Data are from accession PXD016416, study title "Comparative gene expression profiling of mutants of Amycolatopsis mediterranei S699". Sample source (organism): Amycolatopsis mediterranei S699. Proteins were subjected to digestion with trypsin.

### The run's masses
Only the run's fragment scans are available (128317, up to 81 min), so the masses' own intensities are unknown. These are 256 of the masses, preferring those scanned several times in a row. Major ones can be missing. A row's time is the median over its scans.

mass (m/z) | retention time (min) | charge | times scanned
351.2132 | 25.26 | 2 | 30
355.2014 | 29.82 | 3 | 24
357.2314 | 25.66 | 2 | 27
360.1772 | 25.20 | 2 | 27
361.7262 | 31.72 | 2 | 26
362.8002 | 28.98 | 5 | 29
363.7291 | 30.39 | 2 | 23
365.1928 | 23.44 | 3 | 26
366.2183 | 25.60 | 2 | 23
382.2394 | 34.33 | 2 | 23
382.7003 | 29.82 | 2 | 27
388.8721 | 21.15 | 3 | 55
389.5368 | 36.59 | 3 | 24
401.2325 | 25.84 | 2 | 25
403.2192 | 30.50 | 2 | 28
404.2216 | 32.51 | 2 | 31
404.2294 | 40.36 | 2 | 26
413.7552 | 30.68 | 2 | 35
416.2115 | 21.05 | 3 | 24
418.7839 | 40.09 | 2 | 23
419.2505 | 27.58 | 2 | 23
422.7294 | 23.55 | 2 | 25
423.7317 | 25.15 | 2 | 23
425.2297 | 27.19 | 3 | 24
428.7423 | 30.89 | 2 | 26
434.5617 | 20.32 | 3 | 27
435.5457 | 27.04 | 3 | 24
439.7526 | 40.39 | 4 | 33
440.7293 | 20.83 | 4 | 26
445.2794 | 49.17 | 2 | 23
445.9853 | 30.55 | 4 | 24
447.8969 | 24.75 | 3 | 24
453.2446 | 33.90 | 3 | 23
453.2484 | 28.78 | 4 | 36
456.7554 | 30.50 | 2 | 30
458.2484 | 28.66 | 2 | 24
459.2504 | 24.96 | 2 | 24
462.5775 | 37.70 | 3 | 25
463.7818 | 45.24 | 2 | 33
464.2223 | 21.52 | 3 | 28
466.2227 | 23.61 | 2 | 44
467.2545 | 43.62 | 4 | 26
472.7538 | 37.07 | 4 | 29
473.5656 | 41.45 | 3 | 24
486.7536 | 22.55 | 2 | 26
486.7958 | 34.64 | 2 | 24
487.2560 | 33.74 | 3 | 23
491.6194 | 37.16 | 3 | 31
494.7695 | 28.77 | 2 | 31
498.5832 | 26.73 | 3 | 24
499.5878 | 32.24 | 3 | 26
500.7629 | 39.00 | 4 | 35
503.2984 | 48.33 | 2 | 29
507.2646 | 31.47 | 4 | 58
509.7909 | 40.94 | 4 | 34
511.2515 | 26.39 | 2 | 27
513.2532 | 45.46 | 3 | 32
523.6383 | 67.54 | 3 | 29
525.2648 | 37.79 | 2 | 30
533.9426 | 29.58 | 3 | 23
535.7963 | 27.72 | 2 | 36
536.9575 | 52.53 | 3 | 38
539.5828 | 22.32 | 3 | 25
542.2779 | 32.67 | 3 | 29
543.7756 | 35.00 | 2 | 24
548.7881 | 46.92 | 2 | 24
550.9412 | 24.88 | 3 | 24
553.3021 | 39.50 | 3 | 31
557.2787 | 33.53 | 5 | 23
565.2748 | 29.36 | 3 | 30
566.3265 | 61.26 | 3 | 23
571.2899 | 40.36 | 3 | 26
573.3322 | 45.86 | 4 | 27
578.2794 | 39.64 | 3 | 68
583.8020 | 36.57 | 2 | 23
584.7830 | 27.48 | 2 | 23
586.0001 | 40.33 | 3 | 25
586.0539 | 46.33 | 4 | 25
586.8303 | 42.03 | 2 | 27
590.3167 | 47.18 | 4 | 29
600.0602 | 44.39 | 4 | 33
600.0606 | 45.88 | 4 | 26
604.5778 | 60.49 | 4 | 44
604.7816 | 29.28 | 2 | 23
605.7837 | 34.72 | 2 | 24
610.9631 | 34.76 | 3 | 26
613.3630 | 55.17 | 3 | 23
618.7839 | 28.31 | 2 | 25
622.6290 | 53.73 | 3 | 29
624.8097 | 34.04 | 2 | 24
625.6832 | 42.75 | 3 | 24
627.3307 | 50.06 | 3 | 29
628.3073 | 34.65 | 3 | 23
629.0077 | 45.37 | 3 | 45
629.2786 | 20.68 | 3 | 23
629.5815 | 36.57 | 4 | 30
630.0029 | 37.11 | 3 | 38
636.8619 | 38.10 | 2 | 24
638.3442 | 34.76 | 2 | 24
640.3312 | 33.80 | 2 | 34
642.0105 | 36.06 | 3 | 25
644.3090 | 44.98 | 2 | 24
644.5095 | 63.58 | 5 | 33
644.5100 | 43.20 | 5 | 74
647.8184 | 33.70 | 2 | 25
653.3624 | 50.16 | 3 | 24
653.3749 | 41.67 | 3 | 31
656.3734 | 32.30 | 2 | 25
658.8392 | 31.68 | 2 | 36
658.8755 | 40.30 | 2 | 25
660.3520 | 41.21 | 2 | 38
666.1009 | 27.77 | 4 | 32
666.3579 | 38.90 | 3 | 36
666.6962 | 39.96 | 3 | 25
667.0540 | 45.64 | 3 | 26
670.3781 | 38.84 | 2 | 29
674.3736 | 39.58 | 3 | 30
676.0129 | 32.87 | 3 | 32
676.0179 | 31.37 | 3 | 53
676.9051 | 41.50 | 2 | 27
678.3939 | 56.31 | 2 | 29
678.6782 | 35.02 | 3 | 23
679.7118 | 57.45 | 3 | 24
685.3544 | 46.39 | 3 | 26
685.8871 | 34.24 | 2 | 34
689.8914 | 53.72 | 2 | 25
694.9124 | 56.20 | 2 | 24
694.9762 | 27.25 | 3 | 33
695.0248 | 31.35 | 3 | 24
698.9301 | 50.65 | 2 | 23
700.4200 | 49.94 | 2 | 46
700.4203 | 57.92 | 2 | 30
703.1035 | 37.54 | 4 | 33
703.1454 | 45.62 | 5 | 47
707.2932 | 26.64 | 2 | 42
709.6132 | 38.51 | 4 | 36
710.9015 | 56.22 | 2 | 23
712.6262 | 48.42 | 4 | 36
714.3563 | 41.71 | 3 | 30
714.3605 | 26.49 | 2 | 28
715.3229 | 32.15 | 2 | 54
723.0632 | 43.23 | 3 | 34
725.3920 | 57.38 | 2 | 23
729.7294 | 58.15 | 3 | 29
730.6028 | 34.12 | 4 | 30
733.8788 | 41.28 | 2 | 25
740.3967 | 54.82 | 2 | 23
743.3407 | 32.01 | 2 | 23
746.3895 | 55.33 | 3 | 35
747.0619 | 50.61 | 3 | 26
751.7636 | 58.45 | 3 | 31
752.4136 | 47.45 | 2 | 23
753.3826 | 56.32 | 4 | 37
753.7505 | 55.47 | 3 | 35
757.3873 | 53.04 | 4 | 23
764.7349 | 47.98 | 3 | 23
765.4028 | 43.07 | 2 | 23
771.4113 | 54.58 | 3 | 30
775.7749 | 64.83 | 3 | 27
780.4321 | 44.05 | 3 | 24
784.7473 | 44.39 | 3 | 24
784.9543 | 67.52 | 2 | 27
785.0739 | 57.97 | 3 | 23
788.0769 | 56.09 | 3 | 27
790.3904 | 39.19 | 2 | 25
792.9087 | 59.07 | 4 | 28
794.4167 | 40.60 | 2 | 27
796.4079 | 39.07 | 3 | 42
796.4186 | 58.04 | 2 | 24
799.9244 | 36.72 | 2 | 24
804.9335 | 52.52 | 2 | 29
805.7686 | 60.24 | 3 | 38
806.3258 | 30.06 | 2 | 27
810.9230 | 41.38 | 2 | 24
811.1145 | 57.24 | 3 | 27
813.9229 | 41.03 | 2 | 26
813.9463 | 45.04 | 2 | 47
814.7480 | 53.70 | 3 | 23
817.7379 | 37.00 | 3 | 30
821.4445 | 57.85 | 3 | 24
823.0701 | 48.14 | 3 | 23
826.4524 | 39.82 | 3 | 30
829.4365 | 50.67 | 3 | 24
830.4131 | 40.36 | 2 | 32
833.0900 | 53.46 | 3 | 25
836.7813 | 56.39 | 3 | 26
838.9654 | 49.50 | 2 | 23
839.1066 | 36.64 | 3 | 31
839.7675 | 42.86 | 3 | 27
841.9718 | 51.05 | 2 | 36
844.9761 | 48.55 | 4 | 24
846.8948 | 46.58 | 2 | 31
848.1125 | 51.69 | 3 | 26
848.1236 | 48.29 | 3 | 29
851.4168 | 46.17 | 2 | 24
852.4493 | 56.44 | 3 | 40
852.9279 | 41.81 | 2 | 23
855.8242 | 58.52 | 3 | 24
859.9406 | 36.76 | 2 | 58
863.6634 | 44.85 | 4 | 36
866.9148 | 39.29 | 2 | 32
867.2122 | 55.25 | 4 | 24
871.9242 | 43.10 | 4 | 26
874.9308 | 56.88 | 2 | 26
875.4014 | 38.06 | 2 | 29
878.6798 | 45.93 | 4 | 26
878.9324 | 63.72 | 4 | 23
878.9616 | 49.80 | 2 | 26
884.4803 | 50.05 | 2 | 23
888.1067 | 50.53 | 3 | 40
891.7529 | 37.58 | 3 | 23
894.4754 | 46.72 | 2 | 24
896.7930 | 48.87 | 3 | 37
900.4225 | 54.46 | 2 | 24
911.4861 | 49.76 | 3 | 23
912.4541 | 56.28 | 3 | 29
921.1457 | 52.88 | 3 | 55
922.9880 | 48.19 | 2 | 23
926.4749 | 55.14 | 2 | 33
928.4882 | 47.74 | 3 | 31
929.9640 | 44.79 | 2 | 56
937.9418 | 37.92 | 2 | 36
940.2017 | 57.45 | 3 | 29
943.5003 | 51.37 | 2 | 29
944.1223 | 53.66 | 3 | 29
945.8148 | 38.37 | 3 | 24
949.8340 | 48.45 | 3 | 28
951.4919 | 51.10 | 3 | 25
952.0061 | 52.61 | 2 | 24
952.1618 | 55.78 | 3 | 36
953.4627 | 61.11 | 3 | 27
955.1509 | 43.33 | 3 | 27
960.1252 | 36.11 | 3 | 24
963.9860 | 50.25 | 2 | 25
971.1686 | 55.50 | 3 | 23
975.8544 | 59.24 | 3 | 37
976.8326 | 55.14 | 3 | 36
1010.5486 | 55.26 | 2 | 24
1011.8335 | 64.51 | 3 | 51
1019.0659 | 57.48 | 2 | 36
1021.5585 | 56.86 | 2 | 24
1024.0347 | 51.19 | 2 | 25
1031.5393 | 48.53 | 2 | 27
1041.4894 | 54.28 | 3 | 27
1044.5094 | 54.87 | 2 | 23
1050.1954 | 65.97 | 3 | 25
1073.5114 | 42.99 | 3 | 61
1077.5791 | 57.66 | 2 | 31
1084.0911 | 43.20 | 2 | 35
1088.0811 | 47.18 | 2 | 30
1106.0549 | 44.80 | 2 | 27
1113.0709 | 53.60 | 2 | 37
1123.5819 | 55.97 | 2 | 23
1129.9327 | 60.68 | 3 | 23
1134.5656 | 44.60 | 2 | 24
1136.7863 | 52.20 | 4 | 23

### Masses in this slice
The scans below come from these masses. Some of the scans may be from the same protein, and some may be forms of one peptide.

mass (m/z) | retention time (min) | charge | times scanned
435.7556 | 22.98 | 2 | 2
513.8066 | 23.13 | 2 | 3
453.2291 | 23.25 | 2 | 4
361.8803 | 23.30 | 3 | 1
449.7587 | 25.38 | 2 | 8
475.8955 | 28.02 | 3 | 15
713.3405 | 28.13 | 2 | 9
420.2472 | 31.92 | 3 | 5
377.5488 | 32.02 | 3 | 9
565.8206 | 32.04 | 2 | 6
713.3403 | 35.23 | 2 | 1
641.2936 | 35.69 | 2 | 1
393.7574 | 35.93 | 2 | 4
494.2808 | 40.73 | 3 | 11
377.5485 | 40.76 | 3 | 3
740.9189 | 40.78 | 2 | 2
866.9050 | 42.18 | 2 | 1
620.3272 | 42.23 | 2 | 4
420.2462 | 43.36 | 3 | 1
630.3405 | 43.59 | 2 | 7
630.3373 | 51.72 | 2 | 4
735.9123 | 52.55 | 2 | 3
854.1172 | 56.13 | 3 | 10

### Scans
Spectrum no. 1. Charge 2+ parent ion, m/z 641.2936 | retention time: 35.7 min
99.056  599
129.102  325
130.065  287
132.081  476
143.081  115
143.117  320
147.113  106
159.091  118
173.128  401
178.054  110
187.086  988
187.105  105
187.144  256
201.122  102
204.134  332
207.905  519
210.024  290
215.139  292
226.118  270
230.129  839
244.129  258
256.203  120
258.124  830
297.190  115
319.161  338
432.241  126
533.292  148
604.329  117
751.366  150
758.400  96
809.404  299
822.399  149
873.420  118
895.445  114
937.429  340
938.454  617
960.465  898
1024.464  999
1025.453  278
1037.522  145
First choice: AWSDAM(+15.99)ATLDGK
Probability: 99%
Labelled peaks: y1-H2O 129.102, y1 147.113, Imm-W 159.091, y2-NH3 187.105, y2 204.134, a2 230.129, b2 258.124, y3 319.161, y4 432.241, y5 533.292, y6 604.329, y7 751.366, y8-CH4SO 758.400, y8 822.399, y9 937.429, y10-CH4SO 960.465, y10 1024.464

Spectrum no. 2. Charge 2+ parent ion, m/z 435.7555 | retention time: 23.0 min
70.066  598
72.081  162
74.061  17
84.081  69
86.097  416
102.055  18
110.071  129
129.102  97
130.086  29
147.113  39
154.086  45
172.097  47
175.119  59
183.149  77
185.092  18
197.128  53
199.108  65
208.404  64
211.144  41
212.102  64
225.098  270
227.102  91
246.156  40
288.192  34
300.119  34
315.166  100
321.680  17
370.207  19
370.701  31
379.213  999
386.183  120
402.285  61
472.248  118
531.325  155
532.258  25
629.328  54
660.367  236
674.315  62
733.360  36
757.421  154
First choice: LPEEVRK
Probability: 99%
Labelled peaks: Imm-P 70.066, Imm-V 72.081, Imm-K-NH3 84.081, Imm-L/I 86.097, Imm-E 102.055, y1-H2O 129.102, y1-NH3 130.086, y1 147.113, a2 183.149, internal PE-CO 199.108, b2 211.144, internal PE 227.102, y5-H2O²⁺ 321.680, y6-H2O²⁺ 370.207, y6-NH3²⁺ 370.701, y6²⁺ 379.213, y3 402.285, y4 531.325, y5 660.367, y6 757.421

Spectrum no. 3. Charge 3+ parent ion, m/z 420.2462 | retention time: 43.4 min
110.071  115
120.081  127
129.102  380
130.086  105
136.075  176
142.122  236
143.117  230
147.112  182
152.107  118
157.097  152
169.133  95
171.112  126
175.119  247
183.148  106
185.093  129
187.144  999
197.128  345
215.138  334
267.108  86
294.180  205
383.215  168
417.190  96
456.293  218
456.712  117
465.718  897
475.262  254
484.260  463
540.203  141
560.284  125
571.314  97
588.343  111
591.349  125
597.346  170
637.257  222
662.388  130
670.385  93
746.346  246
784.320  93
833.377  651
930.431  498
First choice: KLVSYALTAHR
Probability: 99%
Labelled peaks: Imm-H 110.071, Imm-Y 136.075, y1 175.119, y3 383.215, y4 484.260, b5 591.349, y5 597.346, b6 662.388
Probably co-isolated: LTLPSGEHEFK (3+), giving y1 147.112, b2 215.138, y2 294.180, y4 560.284, y6 746.346, y7 833.377, y8 930.431

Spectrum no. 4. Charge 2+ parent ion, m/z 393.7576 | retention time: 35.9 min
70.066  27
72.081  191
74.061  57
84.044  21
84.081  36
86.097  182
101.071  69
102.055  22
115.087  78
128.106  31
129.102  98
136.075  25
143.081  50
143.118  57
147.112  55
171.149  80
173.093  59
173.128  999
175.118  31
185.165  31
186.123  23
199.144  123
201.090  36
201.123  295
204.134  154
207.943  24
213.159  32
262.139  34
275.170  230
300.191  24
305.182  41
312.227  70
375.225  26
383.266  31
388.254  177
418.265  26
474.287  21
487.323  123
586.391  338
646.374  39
First choice: unknown

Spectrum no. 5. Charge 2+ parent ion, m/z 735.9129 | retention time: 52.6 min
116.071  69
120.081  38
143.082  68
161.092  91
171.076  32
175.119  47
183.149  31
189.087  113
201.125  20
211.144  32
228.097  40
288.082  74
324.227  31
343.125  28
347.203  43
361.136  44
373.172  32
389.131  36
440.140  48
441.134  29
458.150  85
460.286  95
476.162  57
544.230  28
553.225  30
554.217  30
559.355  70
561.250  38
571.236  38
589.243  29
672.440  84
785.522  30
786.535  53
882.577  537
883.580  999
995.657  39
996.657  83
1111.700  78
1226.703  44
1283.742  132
First choice: STGDDLPILVLTAR
Probability: 99%
Labelled peaks: a2 161.092, b2-H2O 171.076, y1 175.119, internal LP-CO 183.149, b2 189.087, internal LP 211.144, b3-H2O 228.097, internal GDD 288.082, internal LPI 324.227, b4-H2O 343.125, y3 347.203, b4 361.136, internal TGDD 389.131, b5-H2O 458.150, y4 460.286, b5 476.162, y5 559.355, a6 561.250, b6-H2O 571.236, b6 589.243, y6 672.440, y7 785.522, y8 882.577, y9 995.657

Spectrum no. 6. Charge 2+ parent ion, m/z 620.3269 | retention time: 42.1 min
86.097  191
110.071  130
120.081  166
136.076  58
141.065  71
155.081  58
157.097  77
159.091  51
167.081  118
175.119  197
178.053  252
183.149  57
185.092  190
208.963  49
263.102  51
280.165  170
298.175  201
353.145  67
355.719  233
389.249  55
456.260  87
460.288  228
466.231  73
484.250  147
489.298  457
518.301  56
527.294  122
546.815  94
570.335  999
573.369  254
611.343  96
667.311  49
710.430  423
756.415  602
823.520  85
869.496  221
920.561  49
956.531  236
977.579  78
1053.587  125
First choice: ADPSLWPQAVR
Probability: 99%
Labelled peaks: Imm-L/I 86.097, internal PS-CO 157.097, Imm-W 159.091, internal PS-H2O 167.081, y1 175.119, internal PS 185.092, internal PSL-H2O 280.165, internal PSL 298.175, b4-H2O 353.145, y4-NH3 456.260, b5-H2O 466.231, y9²⁺ 527.294, y5 570.335, y6 756.415, y7 869.496, y8 956.531, y9 1053.587
Probably co-isolated: FDGPIHLATLR (2+), giving b2 263.102, y3 389.249, y4 460.288, y5 573.369, y6 710.430, y8 920.561

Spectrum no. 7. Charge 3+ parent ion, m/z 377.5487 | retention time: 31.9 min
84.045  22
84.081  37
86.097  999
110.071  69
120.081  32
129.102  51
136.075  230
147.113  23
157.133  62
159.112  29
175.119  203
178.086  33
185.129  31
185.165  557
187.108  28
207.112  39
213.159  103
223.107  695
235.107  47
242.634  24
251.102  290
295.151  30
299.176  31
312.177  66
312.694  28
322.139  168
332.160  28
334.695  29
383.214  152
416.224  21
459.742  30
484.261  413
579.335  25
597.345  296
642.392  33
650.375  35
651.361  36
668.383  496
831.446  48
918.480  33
Relative to scan 3, the neutral mass is about 128.09 Da lighter. Shared peaks include scan 3's y1, y3, y4 and y5.
First choice: LVSYALTAHR
Probability: 99%
Labelled peaks: Imm-L/I 86.097, Imm-H 110.071, Imm-Y 136.075, internal AL-CO 157.133, internal VS-CO 159.112, y1 175.119, internal AL 185.129, a2 185.165, internal VS 187.108, internal YA-CO 207.112, b2 213.159, internal SY-CO 223.107, internal YA 235.107, y4²⁺ 242.634, internal SY 251.102, y2-NH3 295.151, y5²⁺ 299.176, y2 312.177, internal SYA 322.139, y6²⁺ 334.695, y3 383.214, y7²⁺ 416.224, y8²⁺ 459.742, y4 484.261, y5-H2O 579.335, y5 597.345, y6-H2O 650.375, y6-NH3 651.361, y6 668.383, y7 831.446, y8 918.480

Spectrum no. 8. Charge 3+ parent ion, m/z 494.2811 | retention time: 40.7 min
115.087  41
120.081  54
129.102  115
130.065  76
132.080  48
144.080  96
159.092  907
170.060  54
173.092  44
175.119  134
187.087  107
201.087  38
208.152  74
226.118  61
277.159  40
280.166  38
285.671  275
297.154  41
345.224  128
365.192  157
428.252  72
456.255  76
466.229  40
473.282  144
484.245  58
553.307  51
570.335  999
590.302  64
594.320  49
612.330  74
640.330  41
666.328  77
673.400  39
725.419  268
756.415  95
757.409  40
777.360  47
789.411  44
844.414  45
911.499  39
Relative to scan 6, this peptide measures about 241.18 Da heavier. The peaks in common include scan 6's y1, y5 and y6.
First choice: LKADPSLWPQAVR
Probability: 99%
Labelled peaks: Imm-W 159.092, y1 175.119, internal PQ 226.118, y5-NH3²⁺ 277.159, y5²⁺ 285.671, internal PQA 297.154, y3 345.224, b4 428.252, b8²⁺ 456.255, y4 473.282, y5-NH3 553.307, y5 570.335, b6-H2O 594.320, b6 612.330, b7 725.419, y6 756.415, b8 911.499

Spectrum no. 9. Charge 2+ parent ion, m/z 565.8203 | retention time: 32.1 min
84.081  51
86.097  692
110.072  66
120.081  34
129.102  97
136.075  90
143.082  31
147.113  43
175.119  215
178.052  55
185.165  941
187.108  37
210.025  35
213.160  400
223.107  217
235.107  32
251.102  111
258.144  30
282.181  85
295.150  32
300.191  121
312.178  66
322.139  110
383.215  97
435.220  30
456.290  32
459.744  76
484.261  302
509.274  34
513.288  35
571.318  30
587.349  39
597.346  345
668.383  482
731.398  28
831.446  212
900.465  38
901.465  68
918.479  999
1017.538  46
The same neutral mass as scan 7, in a different charge state and at about the same time. Recurring here: scan 7's y2, y3, y4, y5, y6, y7, y8 and y8²⁺.
First choice: LVSYALTAHR
Probability: 99%
Labelled peaks: Imm-L/I 86.097, Imm-H 110.072, Imm-Y 136.075, y1 175.119, a2 185.165, internal VS 187.108, b2 213.160, internal SY-CO 223.107, internal YA 235.107, internal SY 251.102, b3-H2O 282.181, y2-NH3 295.150, b3 300.191, y2 312.178, internal SYA 322.139, y3 383.215, internal SYAL 435.220, y8²⁺ 459.744, y4 484.261, y9²⁺ 509.274, y5 597.346, y6 668.383, y7 831.446, y8-H2O 900.465, y8 918.479, y9 1017.538

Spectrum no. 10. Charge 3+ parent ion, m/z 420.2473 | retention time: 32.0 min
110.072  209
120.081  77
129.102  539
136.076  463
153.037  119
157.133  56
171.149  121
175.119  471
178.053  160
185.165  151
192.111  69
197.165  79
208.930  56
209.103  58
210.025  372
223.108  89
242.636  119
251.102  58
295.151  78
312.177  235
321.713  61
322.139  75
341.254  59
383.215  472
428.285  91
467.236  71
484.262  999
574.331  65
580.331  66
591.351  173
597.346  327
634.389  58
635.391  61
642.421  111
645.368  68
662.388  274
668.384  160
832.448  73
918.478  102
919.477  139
Same precursor as scan 3, but 11 min earlier. Shared peaks include scan 3's b5, b6, y1, y3, y4 and y5.
First choice: KLVSYALTAHR
Probability: 99%
Labelled peaks: Imm-H 110.072, Imm-Y 136.076, y1 175.119, y3²⁺ 192.111, internal AH 209.103, internal SY-CO 223.108, y4²⁺ 242.636, internal SY 251.102, y2-NH3 295.151, y2 312.177, internal SYA 322.139, b3 341.254, y3 383.215, b4 428.285, y4-NH3 467.236, y4 484.262, b5 591.351, y5 597.346, a6 634.389, b6 662.388, y6 668.384, y8 918.478

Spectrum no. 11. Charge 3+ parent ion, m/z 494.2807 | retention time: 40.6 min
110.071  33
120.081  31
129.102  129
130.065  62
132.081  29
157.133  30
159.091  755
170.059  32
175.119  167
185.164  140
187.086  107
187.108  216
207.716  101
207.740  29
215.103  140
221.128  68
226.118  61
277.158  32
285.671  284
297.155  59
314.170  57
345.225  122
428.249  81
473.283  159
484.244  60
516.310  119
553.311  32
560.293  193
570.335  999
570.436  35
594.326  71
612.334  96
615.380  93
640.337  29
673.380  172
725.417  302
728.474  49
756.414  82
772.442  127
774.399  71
The same precursor as scan 8 and at about the same time. Recurring here: that scan's b6, b7, y1, y3, y4, y5, y5²⁺ and y6.
First choice: LKADPSLWPQAVR
Probability: 99%
Labelled peaks: Imm-W 159.091, y1 175.119, internal PQ 226.118, y5-NH3²⁺ 277.158, y5²⁺ 285.671, internal PQA 297.155, y3 345.225, b4 428.249, y4 473.283, y5-NH3 553.311, b10-NH3²⁺ 560.293, y5 570.335, b6-H2O 594.326, b6 612.334, b7 725.417, y6 756.414

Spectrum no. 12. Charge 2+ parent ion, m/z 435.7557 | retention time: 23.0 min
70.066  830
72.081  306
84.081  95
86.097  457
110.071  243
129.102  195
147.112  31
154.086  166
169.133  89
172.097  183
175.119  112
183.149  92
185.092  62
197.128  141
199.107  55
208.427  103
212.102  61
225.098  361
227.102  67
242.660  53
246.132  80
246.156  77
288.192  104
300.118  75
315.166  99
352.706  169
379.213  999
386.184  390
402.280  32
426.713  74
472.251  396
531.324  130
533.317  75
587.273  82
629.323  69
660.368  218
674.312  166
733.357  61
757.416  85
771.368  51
Same precursor as scan 2 and at about the same time. Recurring here: that scan's y1, y3, y4, y5, y6 and y6²⁺.
First choice: LPEEVRK
Probability: 98%
Labelled peaks: Imm-P 70.066, Imm-V 72.081, Imm-K-NH3 84.081, Imm-L/I 86.097, y1-H2O 129.102, y1 147.112, a2 183.149, internal PE-CO 199.107, internal PE 227.102, y6²⁺ 379.213, y3 402.280, y4 531.324, y5 660.368, y6 757.416

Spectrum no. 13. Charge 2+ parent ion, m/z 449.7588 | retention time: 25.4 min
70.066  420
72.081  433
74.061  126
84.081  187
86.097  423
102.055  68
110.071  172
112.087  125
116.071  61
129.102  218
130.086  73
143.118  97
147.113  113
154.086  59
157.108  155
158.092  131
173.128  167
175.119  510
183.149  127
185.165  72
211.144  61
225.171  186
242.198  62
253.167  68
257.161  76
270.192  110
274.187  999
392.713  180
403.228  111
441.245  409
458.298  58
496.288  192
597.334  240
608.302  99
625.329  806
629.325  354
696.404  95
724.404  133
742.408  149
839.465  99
First choice: RLPEEVR
Probability: 99%
Labelled peaks: Imm-P 70.066, Imm-V 72.081, Imm-L/I 86.097, Imm-E 102.055, Imm-R-NH3 112.087, y1-H2O 157.108, y1-NH3 158.092, y1 175.119, internal LP-CO 183.149, internal LP 211.144, a2 242.198, b2-NH3 253.167, y2-NH3 257.161, b2 270.192, y2 274.187, y3 403.228, parent-NH3²⁺ 441.245, b4 496.288, a5 597.334, b5-NH3 608.302, b5 625.329, y5 629.325, a6 696.404, b6 724.404, y6 742.408

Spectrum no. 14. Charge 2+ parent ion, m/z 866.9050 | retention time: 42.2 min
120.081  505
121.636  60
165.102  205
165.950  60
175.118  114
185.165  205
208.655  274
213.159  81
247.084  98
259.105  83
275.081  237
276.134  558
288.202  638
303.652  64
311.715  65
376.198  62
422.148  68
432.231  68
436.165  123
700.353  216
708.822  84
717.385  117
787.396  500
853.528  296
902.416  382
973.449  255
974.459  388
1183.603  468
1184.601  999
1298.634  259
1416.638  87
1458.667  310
First choice: FQC(+57.02)NPLADSPAEDIR
Probability: 99%
Labelled peaks: Imm-F 120.081, y1 175.118, internal C(+57.02)N-CO 247.084, b2-NH3 259.105, internal C(+57.02)N 275.081, b2 276.134, y2 288.202, b3 436.165, y6 700.353, y7 787.396, y8 902.416, y9 973.449, y11 1183.603

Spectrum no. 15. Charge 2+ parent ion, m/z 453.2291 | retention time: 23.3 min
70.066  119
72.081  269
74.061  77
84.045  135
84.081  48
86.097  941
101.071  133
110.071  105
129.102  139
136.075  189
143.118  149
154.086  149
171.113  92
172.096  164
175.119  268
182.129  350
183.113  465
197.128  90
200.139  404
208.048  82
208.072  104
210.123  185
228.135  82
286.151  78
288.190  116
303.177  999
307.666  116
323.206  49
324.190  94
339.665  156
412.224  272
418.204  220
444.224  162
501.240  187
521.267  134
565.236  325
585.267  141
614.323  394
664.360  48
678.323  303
First choice: QVLM(+15.99)DQR
Probability: 99%
Labelled peaks: Imm-V 72.081, Imm-Q-NH3 84.045, Imm-L/I 86.097, a1 101.071, y1 175.119, a2 200.139, b2-H2O 210.123, b2 228.135, y2-NH3 286.151, y2 303.177, y5-CH4SO²⁺ 307.666, b3-H2O 323.206, b3-NH3 324.190, y5²⁺ 339.665, y3 418.204, parent-H2O²⁺ 444.224, y4-CH4SO 501.240, y4 565.236, b5-H2O 585.267, y5-CH4SO 614.323, y5 678.323

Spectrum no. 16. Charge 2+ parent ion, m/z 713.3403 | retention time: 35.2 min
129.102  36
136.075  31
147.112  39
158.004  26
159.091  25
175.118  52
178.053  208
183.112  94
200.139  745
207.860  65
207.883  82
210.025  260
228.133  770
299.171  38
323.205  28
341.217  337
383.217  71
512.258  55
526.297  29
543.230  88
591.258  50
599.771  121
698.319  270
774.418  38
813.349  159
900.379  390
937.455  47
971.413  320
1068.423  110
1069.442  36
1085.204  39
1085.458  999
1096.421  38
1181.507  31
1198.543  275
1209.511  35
First choice: NLINASDGEEHAR
Probability: 99%
Labelled peaks: y1 175.118, a2 200.139, b2 228.133, internal INA 299.171, b3-H2O 323.205, b3 341.217, y3 383.217, y4 512.258, b5 526.297, y10²⁺ 543.230, y11-NH3²⁺ 591.258, y11²⁺ 599.771, y6 698.319, y7 813.349, y8 900.379, y9 971.413, y10-NH3 1068.423, y10 1085.458, y11-NH3 1181.507, y11 1198.543

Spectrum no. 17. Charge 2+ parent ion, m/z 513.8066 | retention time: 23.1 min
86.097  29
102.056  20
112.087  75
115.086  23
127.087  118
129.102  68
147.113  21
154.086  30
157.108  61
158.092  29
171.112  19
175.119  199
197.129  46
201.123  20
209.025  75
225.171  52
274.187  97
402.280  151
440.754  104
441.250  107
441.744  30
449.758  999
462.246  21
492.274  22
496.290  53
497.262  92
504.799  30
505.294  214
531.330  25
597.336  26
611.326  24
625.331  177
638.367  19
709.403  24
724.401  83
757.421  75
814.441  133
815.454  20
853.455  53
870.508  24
Compared with scan 13, the neutral mass is about 128.10 Da heavier. Recurring here: scan 13's b4, b5 and b6. Shifted by that mass: scan 13's y2 to 402.280 (y3 here), y3 to 531.330 (y4 here), y5 to 757.421 (y6 here), y6 to 870.508 (y7 here).
First choice: RLPEEVRK
Probability: 99%
Labelled peaks: Imm-L/I 86.097, Imm-E 102.056, Imm-R-NH3 112.087, y1-H2O 129.102, y1 147.113, y3 402.280, b7²⁺ 440.754, b4 496.290, parent-H2O²⁺ 504.799, parent-NH3²⁺ 505.294, y4 531.330, a5 597.336, b5 625.331, b6 724.401, y6 757.421, y7 870.508

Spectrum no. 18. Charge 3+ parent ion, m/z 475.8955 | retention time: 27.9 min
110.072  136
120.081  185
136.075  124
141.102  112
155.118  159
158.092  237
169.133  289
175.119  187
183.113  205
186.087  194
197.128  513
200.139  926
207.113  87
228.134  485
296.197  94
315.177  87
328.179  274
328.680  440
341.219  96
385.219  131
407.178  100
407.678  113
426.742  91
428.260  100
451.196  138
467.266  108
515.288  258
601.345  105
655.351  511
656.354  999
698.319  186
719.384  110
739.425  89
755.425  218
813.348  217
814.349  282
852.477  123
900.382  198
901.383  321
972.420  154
Same neutral mass as scan 16, in a different charge state, but 7 min earlier. Shared peaks include scan 16's b2, b3, y1, y6, y7 and y8.
First choice: NLINASDGEEHAR
Probability: 99%
Labelled peaks: Imm-H 110.072, y1-NH3 158.092, y1 175.119, a2 200.139, b2 228.134, b3 341.219, y7²⁺ 407.178, y6 698.319, y7 813.348, y8 900.382

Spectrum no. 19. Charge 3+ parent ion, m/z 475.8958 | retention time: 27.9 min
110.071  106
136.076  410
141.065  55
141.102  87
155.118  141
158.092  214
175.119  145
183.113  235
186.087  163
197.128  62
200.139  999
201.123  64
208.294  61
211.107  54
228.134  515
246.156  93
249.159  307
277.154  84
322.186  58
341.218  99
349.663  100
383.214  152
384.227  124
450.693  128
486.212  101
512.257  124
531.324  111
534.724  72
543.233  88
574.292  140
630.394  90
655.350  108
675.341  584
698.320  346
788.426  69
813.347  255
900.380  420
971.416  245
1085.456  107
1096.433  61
Same neutral mass as scan 16, at another charge, but 7 min earlier. The peaks in common include scan 16's y3, y4, y6, y7, y8, y9, y10 and y10²⁺.
First choice: NLINASDGEEHAR
Probability: 99%
Labelled peaks: Imm-H 110.071, y1-NH3 158.092, y1 175.119, internal NA 186.087, a2 200.139, b2-NH3 211.107, b2 228.134, y2 246.156, b3 341.218, y6²⁺ 349.663, y3 383.214, y8²⁺ 450.693, y9²⁺ 486.212, y4 512.257, y10-NH3²⁺ 534.724, y10²⁺ 543.233, y6 698.320, y7 813.347, y8 900.380, y9 971.416, y10 1085.456

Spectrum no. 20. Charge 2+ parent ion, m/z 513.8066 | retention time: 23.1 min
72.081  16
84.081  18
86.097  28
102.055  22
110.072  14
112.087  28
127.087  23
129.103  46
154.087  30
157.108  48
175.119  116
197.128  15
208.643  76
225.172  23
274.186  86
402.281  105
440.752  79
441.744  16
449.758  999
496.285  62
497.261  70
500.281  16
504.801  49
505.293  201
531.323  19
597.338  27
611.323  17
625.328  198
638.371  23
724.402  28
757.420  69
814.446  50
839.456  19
Same precursor as scan 17 and at about the same time. Shared peaks include that scan's b4, b5, b6, b7²⁺, y3, y4 and y6.
First choice: RLPEEVRK
Probability: 99%
Labelled peaks: Imm-V 72.081, Imm-K-NH3 84.081, Imm-L/I 86.097, Imm-E 102.055, Imm-R-NH3 112.087, y1-H2O 129.103, y3 402.281, b7²⁺ 440.752, b4 496.285, parent-H2O²⁺ 504.801, parent-NH3²⁺ 505.293, y4 531.323, a5 597.338, b5 625.328, b6 724.402, y6 757.420

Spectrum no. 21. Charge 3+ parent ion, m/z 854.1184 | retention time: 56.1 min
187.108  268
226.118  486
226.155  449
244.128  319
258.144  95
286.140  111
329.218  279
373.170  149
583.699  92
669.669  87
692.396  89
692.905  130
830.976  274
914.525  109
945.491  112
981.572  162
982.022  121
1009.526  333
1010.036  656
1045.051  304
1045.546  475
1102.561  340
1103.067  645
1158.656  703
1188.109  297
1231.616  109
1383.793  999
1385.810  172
First choice: VSGLDAGADDYLPKPFALEELLAR
Probability: 90%
Labelled peaks: b2 187.108, b3-H2O 226.118, internal PK 226.155, b3 244.128, internal SGL 258.144, internal GLD 286.140, internal SGLD 373.170, y12²⁺ 692.396, y8 914.525, y16²⁺ 945.491, y18²⁺ 1009.526, y18²⁺ iso1 1010.036, y19²⁺ 1045.051, y19²⁺ iso1 1045.546, y20²⁺ 1102.561, y20²⁺ iso1 1103.067, y10 1158.656, y12 1383.793

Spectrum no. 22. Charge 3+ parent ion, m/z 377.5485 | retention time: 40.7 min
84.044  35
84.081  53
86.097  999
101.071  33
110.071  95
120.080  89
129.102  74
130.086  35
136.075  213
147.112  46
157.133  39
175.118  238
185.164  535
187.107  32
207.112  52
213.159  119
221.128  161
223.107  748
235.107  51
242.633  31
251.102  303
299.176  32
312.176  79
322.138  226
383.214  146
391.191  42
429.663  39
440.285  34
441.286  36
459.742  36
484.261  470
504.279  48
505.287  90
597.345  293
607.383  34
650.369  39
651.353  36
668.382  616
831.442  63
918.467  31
The same precursor as scan 7, but 9 min later. Shared peaks include scan 7's y3, y4, y4²⁺, y5, y5²⁺, y6, y7 and y8²⁺.
First choice: LVSYALTAHR
Probability: 99%
Labelled peaks: Imm-L/I 86.097, Imm-H 110.071, Imm-Y 136.075, y1 175.118, a2 185.164, internal VS 187.107, internal YA-CO 207.112, b2 213.159, internal SY-CO 223.107, internal YA 235.107, y4²⁺ 242.633, internal SY 251.102, y5²⁺ 299.176, y2 312.176, internal SYA 322.138, y3 383.214, y8²⁺ 459.742, y4 484.261, y5 597.345, y6-H2O 650.369, y6-NH3 651.353, y6 668.382, y7 831.442

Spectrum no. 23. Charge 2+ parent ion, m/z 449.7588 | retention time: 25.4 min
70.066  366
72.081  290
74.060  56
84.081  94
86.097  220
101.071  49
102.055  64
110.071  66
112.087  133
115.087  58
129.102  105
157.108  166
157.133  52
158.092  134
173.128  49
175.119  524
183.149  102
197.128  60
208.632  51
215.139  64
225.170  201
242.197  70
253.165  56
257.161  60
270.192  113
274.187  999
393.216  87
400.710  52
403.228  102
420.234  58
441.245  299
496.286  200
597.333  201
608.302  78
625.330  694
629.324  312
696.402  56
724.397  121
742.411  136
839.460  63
The same precursor as scan 13 and at about the same time. The peaks in common include that scan's b4, b5, b6, y1, y2, y3, y5 and y6.
First choice: RLPEEVR
Probability: 99%
Labelled peaks: Imm-P 70.066, Imm-V 72.081, Imm-L/I 86.097, Imm-E 102.055, Imm-R-NH3 112.087, y1-H2O 157.108, y1-NH3 158.092, y1 175.119, a2 242.197, b2-NH3 253.165, y2-NH3 257.161, b2 270.192, y2 274.187, y3 403.228, parent-NH3²⁺ 441.245, b4 496.286, a5 597.333, b5-NH3 608.302, b5 625.330, y5 629.324, a6 696.402, b6 724.397, y6 742.411

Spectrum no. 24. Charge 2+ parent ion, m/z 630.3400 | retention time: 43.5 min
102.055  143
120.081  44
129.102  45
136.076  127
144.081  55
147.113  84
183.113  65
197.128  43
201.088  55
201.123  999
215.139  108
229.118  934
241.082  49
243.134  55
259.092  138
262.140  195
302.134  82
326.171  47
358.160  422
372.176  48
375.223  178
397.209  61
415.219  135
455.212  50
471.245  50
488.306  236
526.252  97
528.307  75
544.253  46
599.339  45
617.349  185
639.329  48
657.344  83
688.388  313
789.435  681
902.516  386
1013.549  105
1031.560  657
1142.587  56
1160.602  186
First choice: VEELTAELLDK
Probability: 99%
Labelled peaks: Imm-E 102.055, y1-H2O 129.102, y1 147.113, internal LT-H2O 197.128, internal AE 201.088, a2 201.123, internal LT 215.139, b2 229.118, internal EE-H2O 241.082, internal EL 243.134, internal EE 259.092, y2 262.140, internal TAE 302.134, b3 358.160, internal EEL 372.176, y3 375.223, internal ELTA 415.219, b4 471.245, y4 488.306, y5-H2O 599.339, y5 617.349, y6 688.388, y7 789.435, y8 902.516, y9-H2O 1013.549, y9 1031.560, y10-H2O 1142.587, y10 1160.602

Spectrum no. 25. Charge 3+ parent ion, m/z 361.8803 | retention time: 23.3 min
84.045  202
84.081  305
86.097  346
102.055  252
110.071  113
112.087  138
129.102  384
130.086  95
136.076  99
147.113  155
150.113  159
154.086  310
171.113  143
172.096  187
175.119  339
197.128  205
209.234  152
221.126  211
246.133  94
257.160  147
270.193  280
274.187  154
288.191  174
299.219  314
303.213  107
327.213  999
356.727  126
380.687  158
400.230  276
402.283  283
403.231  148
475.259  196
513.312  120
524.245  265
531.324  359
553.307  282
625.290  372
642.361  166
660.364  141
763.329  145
Compared with scan 17, the neutral mass is about 57.02 Da heavier. Shared peaks include that scan's y1, y3 and y4. Shifted by that mass: that scan's b4 to 553.307.
First choice: (+57.02)-RLPEEVRK
Probability: 70%
Labelled peaks: Imm-E-H2O 84.045, Imm-K-NH3 84.081, Imm-L/I 86.097, Imm-E 102.055, Imm-R-NH3 112.087, y1-H2O 129.102, y1-NH3 130.086, y1 147.113, y4-H2O²⁺ 257.160, a2 299.219, y2 303.213, b2 327.213, y3 402.283, y4-H2O 513.312, y4 531.324, b4 553.307, y5-H2O 642.361, y5 660.364

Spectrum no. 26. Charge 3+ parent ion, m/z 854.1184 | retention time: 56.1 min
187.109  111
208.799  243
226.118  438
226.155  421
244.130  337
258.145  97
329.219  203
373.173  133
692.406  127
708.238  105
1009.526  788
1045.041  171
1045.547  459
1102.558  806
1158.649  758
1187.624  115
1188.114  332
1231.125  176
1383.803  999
Same precursor as scan 21 and at about the same time. Recurring here: that scan's b2, b3, y10, y12, y12²⁺, y18²⁺, y19²⁺ and y20²⁺.
First choice: VSGLDAGADDYLPKPFALEELLAR
Probability: 90%
Labelled peaks: b2 187.109, b3-H2O 226.118, internal PK 226.155, b3 244.130, internal SGL 258.145, internal SGLD 373.173, y12²⁺ 692.406, y18²⁺ 1009.526, y19²⁺ 1045.041, y20²⁺ 1102.558, y10 1158.649, y22²⁺ 1187.624, y23²⁺ 1231.125, y12 1383.803

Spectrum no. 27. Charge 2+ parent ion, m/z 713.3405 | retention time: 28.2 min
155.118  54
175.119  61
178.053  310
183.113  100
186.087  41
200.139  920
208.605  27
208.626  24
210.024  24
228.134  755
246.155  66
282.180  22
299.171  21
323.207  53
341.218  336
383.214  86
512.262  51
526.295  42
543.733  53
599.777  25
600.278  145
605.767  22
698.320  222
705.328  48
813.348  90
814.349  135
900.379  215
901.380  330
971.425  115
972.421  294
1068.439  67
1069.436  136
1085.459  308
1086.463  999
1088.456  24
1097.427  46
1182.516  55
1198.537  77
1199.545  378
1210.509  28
The same precursor as scan 16, but 7 min earlier. Shared peaks include scan 16's y4, y6, y7, y8, y9, y10, y11 and y11²⁺.
First choice: NLINASDGEEHAR
Probability: 99%
Labelled peaks: y1 175.119, internal NA 186.087, a2 200.139, b2 228.134, y2 246.155, internal INA 299.171, b3-H2O 323.207, b3 341.218, y3 383.214, y4 512.262, b5 526.295, y11²⁺ 599.777, y6 698.320, y7 813.348, y8 900.379, y9 971.425, y10-NH3 1068.439, y10 1085.459, y11 1198.537

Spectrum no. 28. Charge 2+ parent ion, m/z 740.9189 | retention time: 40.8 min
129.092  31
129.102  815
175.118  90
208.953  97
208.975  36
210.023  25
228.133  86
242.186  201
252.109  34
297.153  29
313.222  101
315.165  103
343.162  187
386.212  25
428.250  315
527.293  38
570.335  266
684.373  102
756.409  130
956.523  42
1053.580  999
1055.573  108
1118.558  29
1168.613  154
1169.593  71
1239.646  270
Same neutral mass as scan 8, in a different charge state and at about the same time. The peaks in common include that scan's b4, y1, y5 and y6.
First choice: LKADPSLWPQAVR
Probability: 99%
Labelled peaks: y1 175.118, b2 242.186, internal PQA 297.153, b3 313.222, internal KAD 315.165, b4 428.250, y9²⁺ 527.293, y5 570.335, y12²⁺ 684.373, y6 756.409, y8 956.523, y9 1053.580, y10 1168.613, y11 1239.646

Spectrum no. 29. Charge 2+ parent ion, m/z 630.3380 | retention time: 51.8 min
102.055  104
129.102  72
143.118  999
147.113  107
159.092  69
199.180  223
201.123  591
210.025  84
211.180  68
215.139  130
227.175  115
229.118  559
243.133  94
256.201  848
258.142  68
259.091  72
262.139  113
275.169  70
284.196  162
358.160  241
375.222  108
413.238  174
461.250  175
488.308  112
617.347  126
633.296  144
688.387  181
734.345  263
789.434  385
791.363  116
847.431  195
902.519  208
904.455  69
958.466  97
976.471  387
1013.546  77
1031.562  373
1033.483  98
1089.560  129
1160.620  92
Same precursor as scan 24, but 8 min later. Shared peaks include scan 24's y2, y3, y4, y5, y6, y7, y8 and y9.
First choice: VEELTAELLDK
Probability: 99%
Labelled peaks: Imm-E 102.055, y1-H2O 129.102, y1 147.113, a2 201.123, b2 229.118, y2 262.139, b3 358.160, y3 375.222, y4 488.308, y5 617.347, y6 688.387, y7 789.434, y8 902.519, y9-H2O 1013.546, y9 1031.562

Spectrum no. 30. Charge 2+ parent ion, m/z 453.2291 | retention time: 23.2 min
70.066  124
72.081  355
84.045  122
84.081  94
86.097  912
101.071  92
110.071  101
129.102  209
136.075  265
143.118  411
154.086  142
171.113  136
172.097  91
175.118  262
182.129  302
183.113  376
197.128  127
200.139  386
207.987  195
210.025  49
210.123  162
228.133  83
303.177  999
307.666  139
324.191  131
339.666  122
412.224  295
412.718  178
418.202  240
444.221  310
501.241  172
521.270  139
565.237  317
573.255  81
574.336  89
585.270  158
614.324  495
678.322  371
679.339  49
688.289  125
Same precursor as scan 15 and at about the same time. The peaks in common include scan 15's b2, y1, y2, y3, y4, y5 and y5²⁺.
First choice: QVLM(+15.99)DQR
Probability: 99%
Labelled peaks: Imm-V 72.081, Imm-Q-NH3 84.045, Imm-L/I 86.097, a1 101.071, y1 175.118, a2 200.139, b2-H2O 210.123, b2 228.133, y2 303.177, y5-CH4SO²⁺ 307.666, b3-NH3 324.191, y5²⁺ 339.666, y3 418.202, parent-H2O²⁺ 444.221, y4-CH4SO 501.241, y4 565.237, b5-H2O 585.270, y5-CH4SO 614.324, y5 678.322

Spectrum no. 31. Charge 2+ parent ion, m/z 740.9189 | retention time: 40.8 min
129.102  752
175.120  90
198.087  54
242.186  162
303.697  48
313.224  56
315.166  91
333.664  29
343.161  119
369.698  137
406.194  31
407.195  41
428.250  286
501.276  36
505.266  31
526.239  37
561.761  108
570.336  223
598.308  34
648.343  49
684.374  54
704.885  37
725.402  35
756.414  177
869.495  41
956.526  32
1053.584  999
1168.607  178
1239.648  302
The same precursor as scan 28 and at about the same time. Recurring here: that scan's y1, y5, y6, y8, y9, y10, y11 and y12²⁺.
First choice: LKADPSLWPQAVR
Probability: 99%
Labelled peaks: y1 175.120, b2 242.186, b3 313.224, internal KAD 315.166, b4 428.250, y5 570.336, y12²⁺ 684.374, y6 756.414, y7 869.495, y8 956.526, y9 1053.584, y10 1168.607, y11 1239.648

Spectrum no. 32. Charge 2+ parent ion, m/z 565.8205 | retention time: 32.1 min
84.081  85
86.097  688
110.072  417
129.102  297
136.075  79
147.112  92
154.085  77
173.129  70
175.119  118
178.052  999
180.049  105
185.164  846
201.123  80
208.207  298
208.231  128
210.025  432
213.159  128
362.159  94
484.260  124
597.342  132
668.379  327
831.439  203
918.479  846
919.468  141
Same precursor as scan 9 and at about the same time. The peaks in common include scan 9's b2, y1, y4, y5, y6, y7 and y8.
First choice: LVSYALTAHR
Probability: 99%
Labelled peaks: Imm-L/I 86.097, Imm-H 110.072, Imm-Y 136.075, y1 175.119, a2 185.164, b2 213.159, y4 484.260, y5 597.342, y6 668.379, y7 831.439, y8 918.479

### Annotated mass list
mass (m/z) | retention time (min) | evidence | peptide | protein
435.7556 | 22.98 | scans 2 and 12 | LPEEVRK | Cytochrome P450 (A0A9R0NR85)
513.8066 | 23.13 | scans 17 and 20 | RLPEEVRK | Cytochrome P450 (A0A9R0NR85)
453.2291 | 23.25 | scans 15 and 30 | QVLM(+15.99)DQR | Cytochrome P450 (A0A9R0NR85)
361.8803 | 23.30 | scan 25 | (+57.02)-RLPEEVRK (uncertain) | Cytochrome P450 (A0A9R0NR85), if the peptide is right
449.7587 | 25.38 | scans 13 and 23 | RLPEEVR | Cytochrome P450 (A0A9R0NR85)
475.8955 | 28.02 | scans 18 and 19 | NLINASDGEEHAR | Cytochrome P450 (A0A9R0NR85)
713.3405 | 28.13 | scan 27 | NLINASDGEEHAR | Cytochrome P450 (A0A9R0NR85)
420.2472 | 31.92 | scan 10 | KLVSYALTAHR | Cytochrome P450 (A0A9R0NR85)
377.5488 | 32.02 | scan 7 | LVSYALTAHR | Cytochrome P450 (A0A9R0NR85)
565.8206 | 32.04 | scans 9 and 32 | LVSYALTAHR | Cytochrome P450 (A0A9R0NR85)
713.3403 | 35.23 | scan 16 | NLINASDGEEHAR | Cytochrome P450 (A0A9R0NR85)
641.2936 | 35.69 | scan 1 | AWSDAM(+15.99)ATLDGK | Cytochrome P450 (A0A9R0NR85)
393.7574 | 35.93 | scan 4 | unknown | -
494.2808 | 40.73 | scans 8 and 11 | LKADPSLWPQAVR | Cytochrome P450 (A0A9R0NR85)
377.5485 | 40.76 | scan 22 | LVSYALTAHR | Cytochrome P450 (A0A9R0NR85)
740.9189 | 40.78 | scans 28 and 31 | LKADPSLWPQAVR | Cytochrome P450 (A0A9R0NR85)
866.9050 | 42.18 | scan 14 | FQC(+57.02)NPLADSPAEDIR | Cytochrome P450 (A0A9R0NR85)
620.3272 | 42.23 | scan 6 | ADPSLWPQAVR | Cytochrome P450 (A0A9R0NR85)
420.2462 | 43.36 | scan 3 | KLVSYALTAHR | Cytochrome P450 (A0A9R0NR85)
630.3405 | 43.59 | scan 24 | VEELTAELLDK | Cytochrome P450 (A0A9R0NR85)
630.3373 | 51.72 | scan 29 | VEELTAELLDK | Cytochrome P450 (A0A9R0NR85)
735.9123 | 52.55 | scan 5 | STGDDLPILVLTAR | Two-component system response regulator (A0A9R0P656)
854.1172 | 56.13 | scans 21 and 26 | VSGLDAGADDYLPKPFALEELLAR | Two-component system response regulator (A0A9R0P656)

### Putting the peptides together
- Scans 1, 2, 3, 6, 7, 8, 9, 10, 11, 12, 13, 14, 15, 16, 17, 18, 19, 20, 22, 23, 24, 27, 28, 29, 30, 31 and 32: 12 peptides of Cytochrome P450 (RAM_03255, A0A9R0NR85). These scans cover residues 58-79, 98-110, 113-123, 131-141, 183-202 and 278-290 of its 421 residues. Scan 25 may belong here too.
- Scans 5, 21 and 26: 2 peptides of Two-component system response regulator (RAM_42795, A0A9R0P656). These scans cover residues 68-81 and 88-111 of its 230 residues.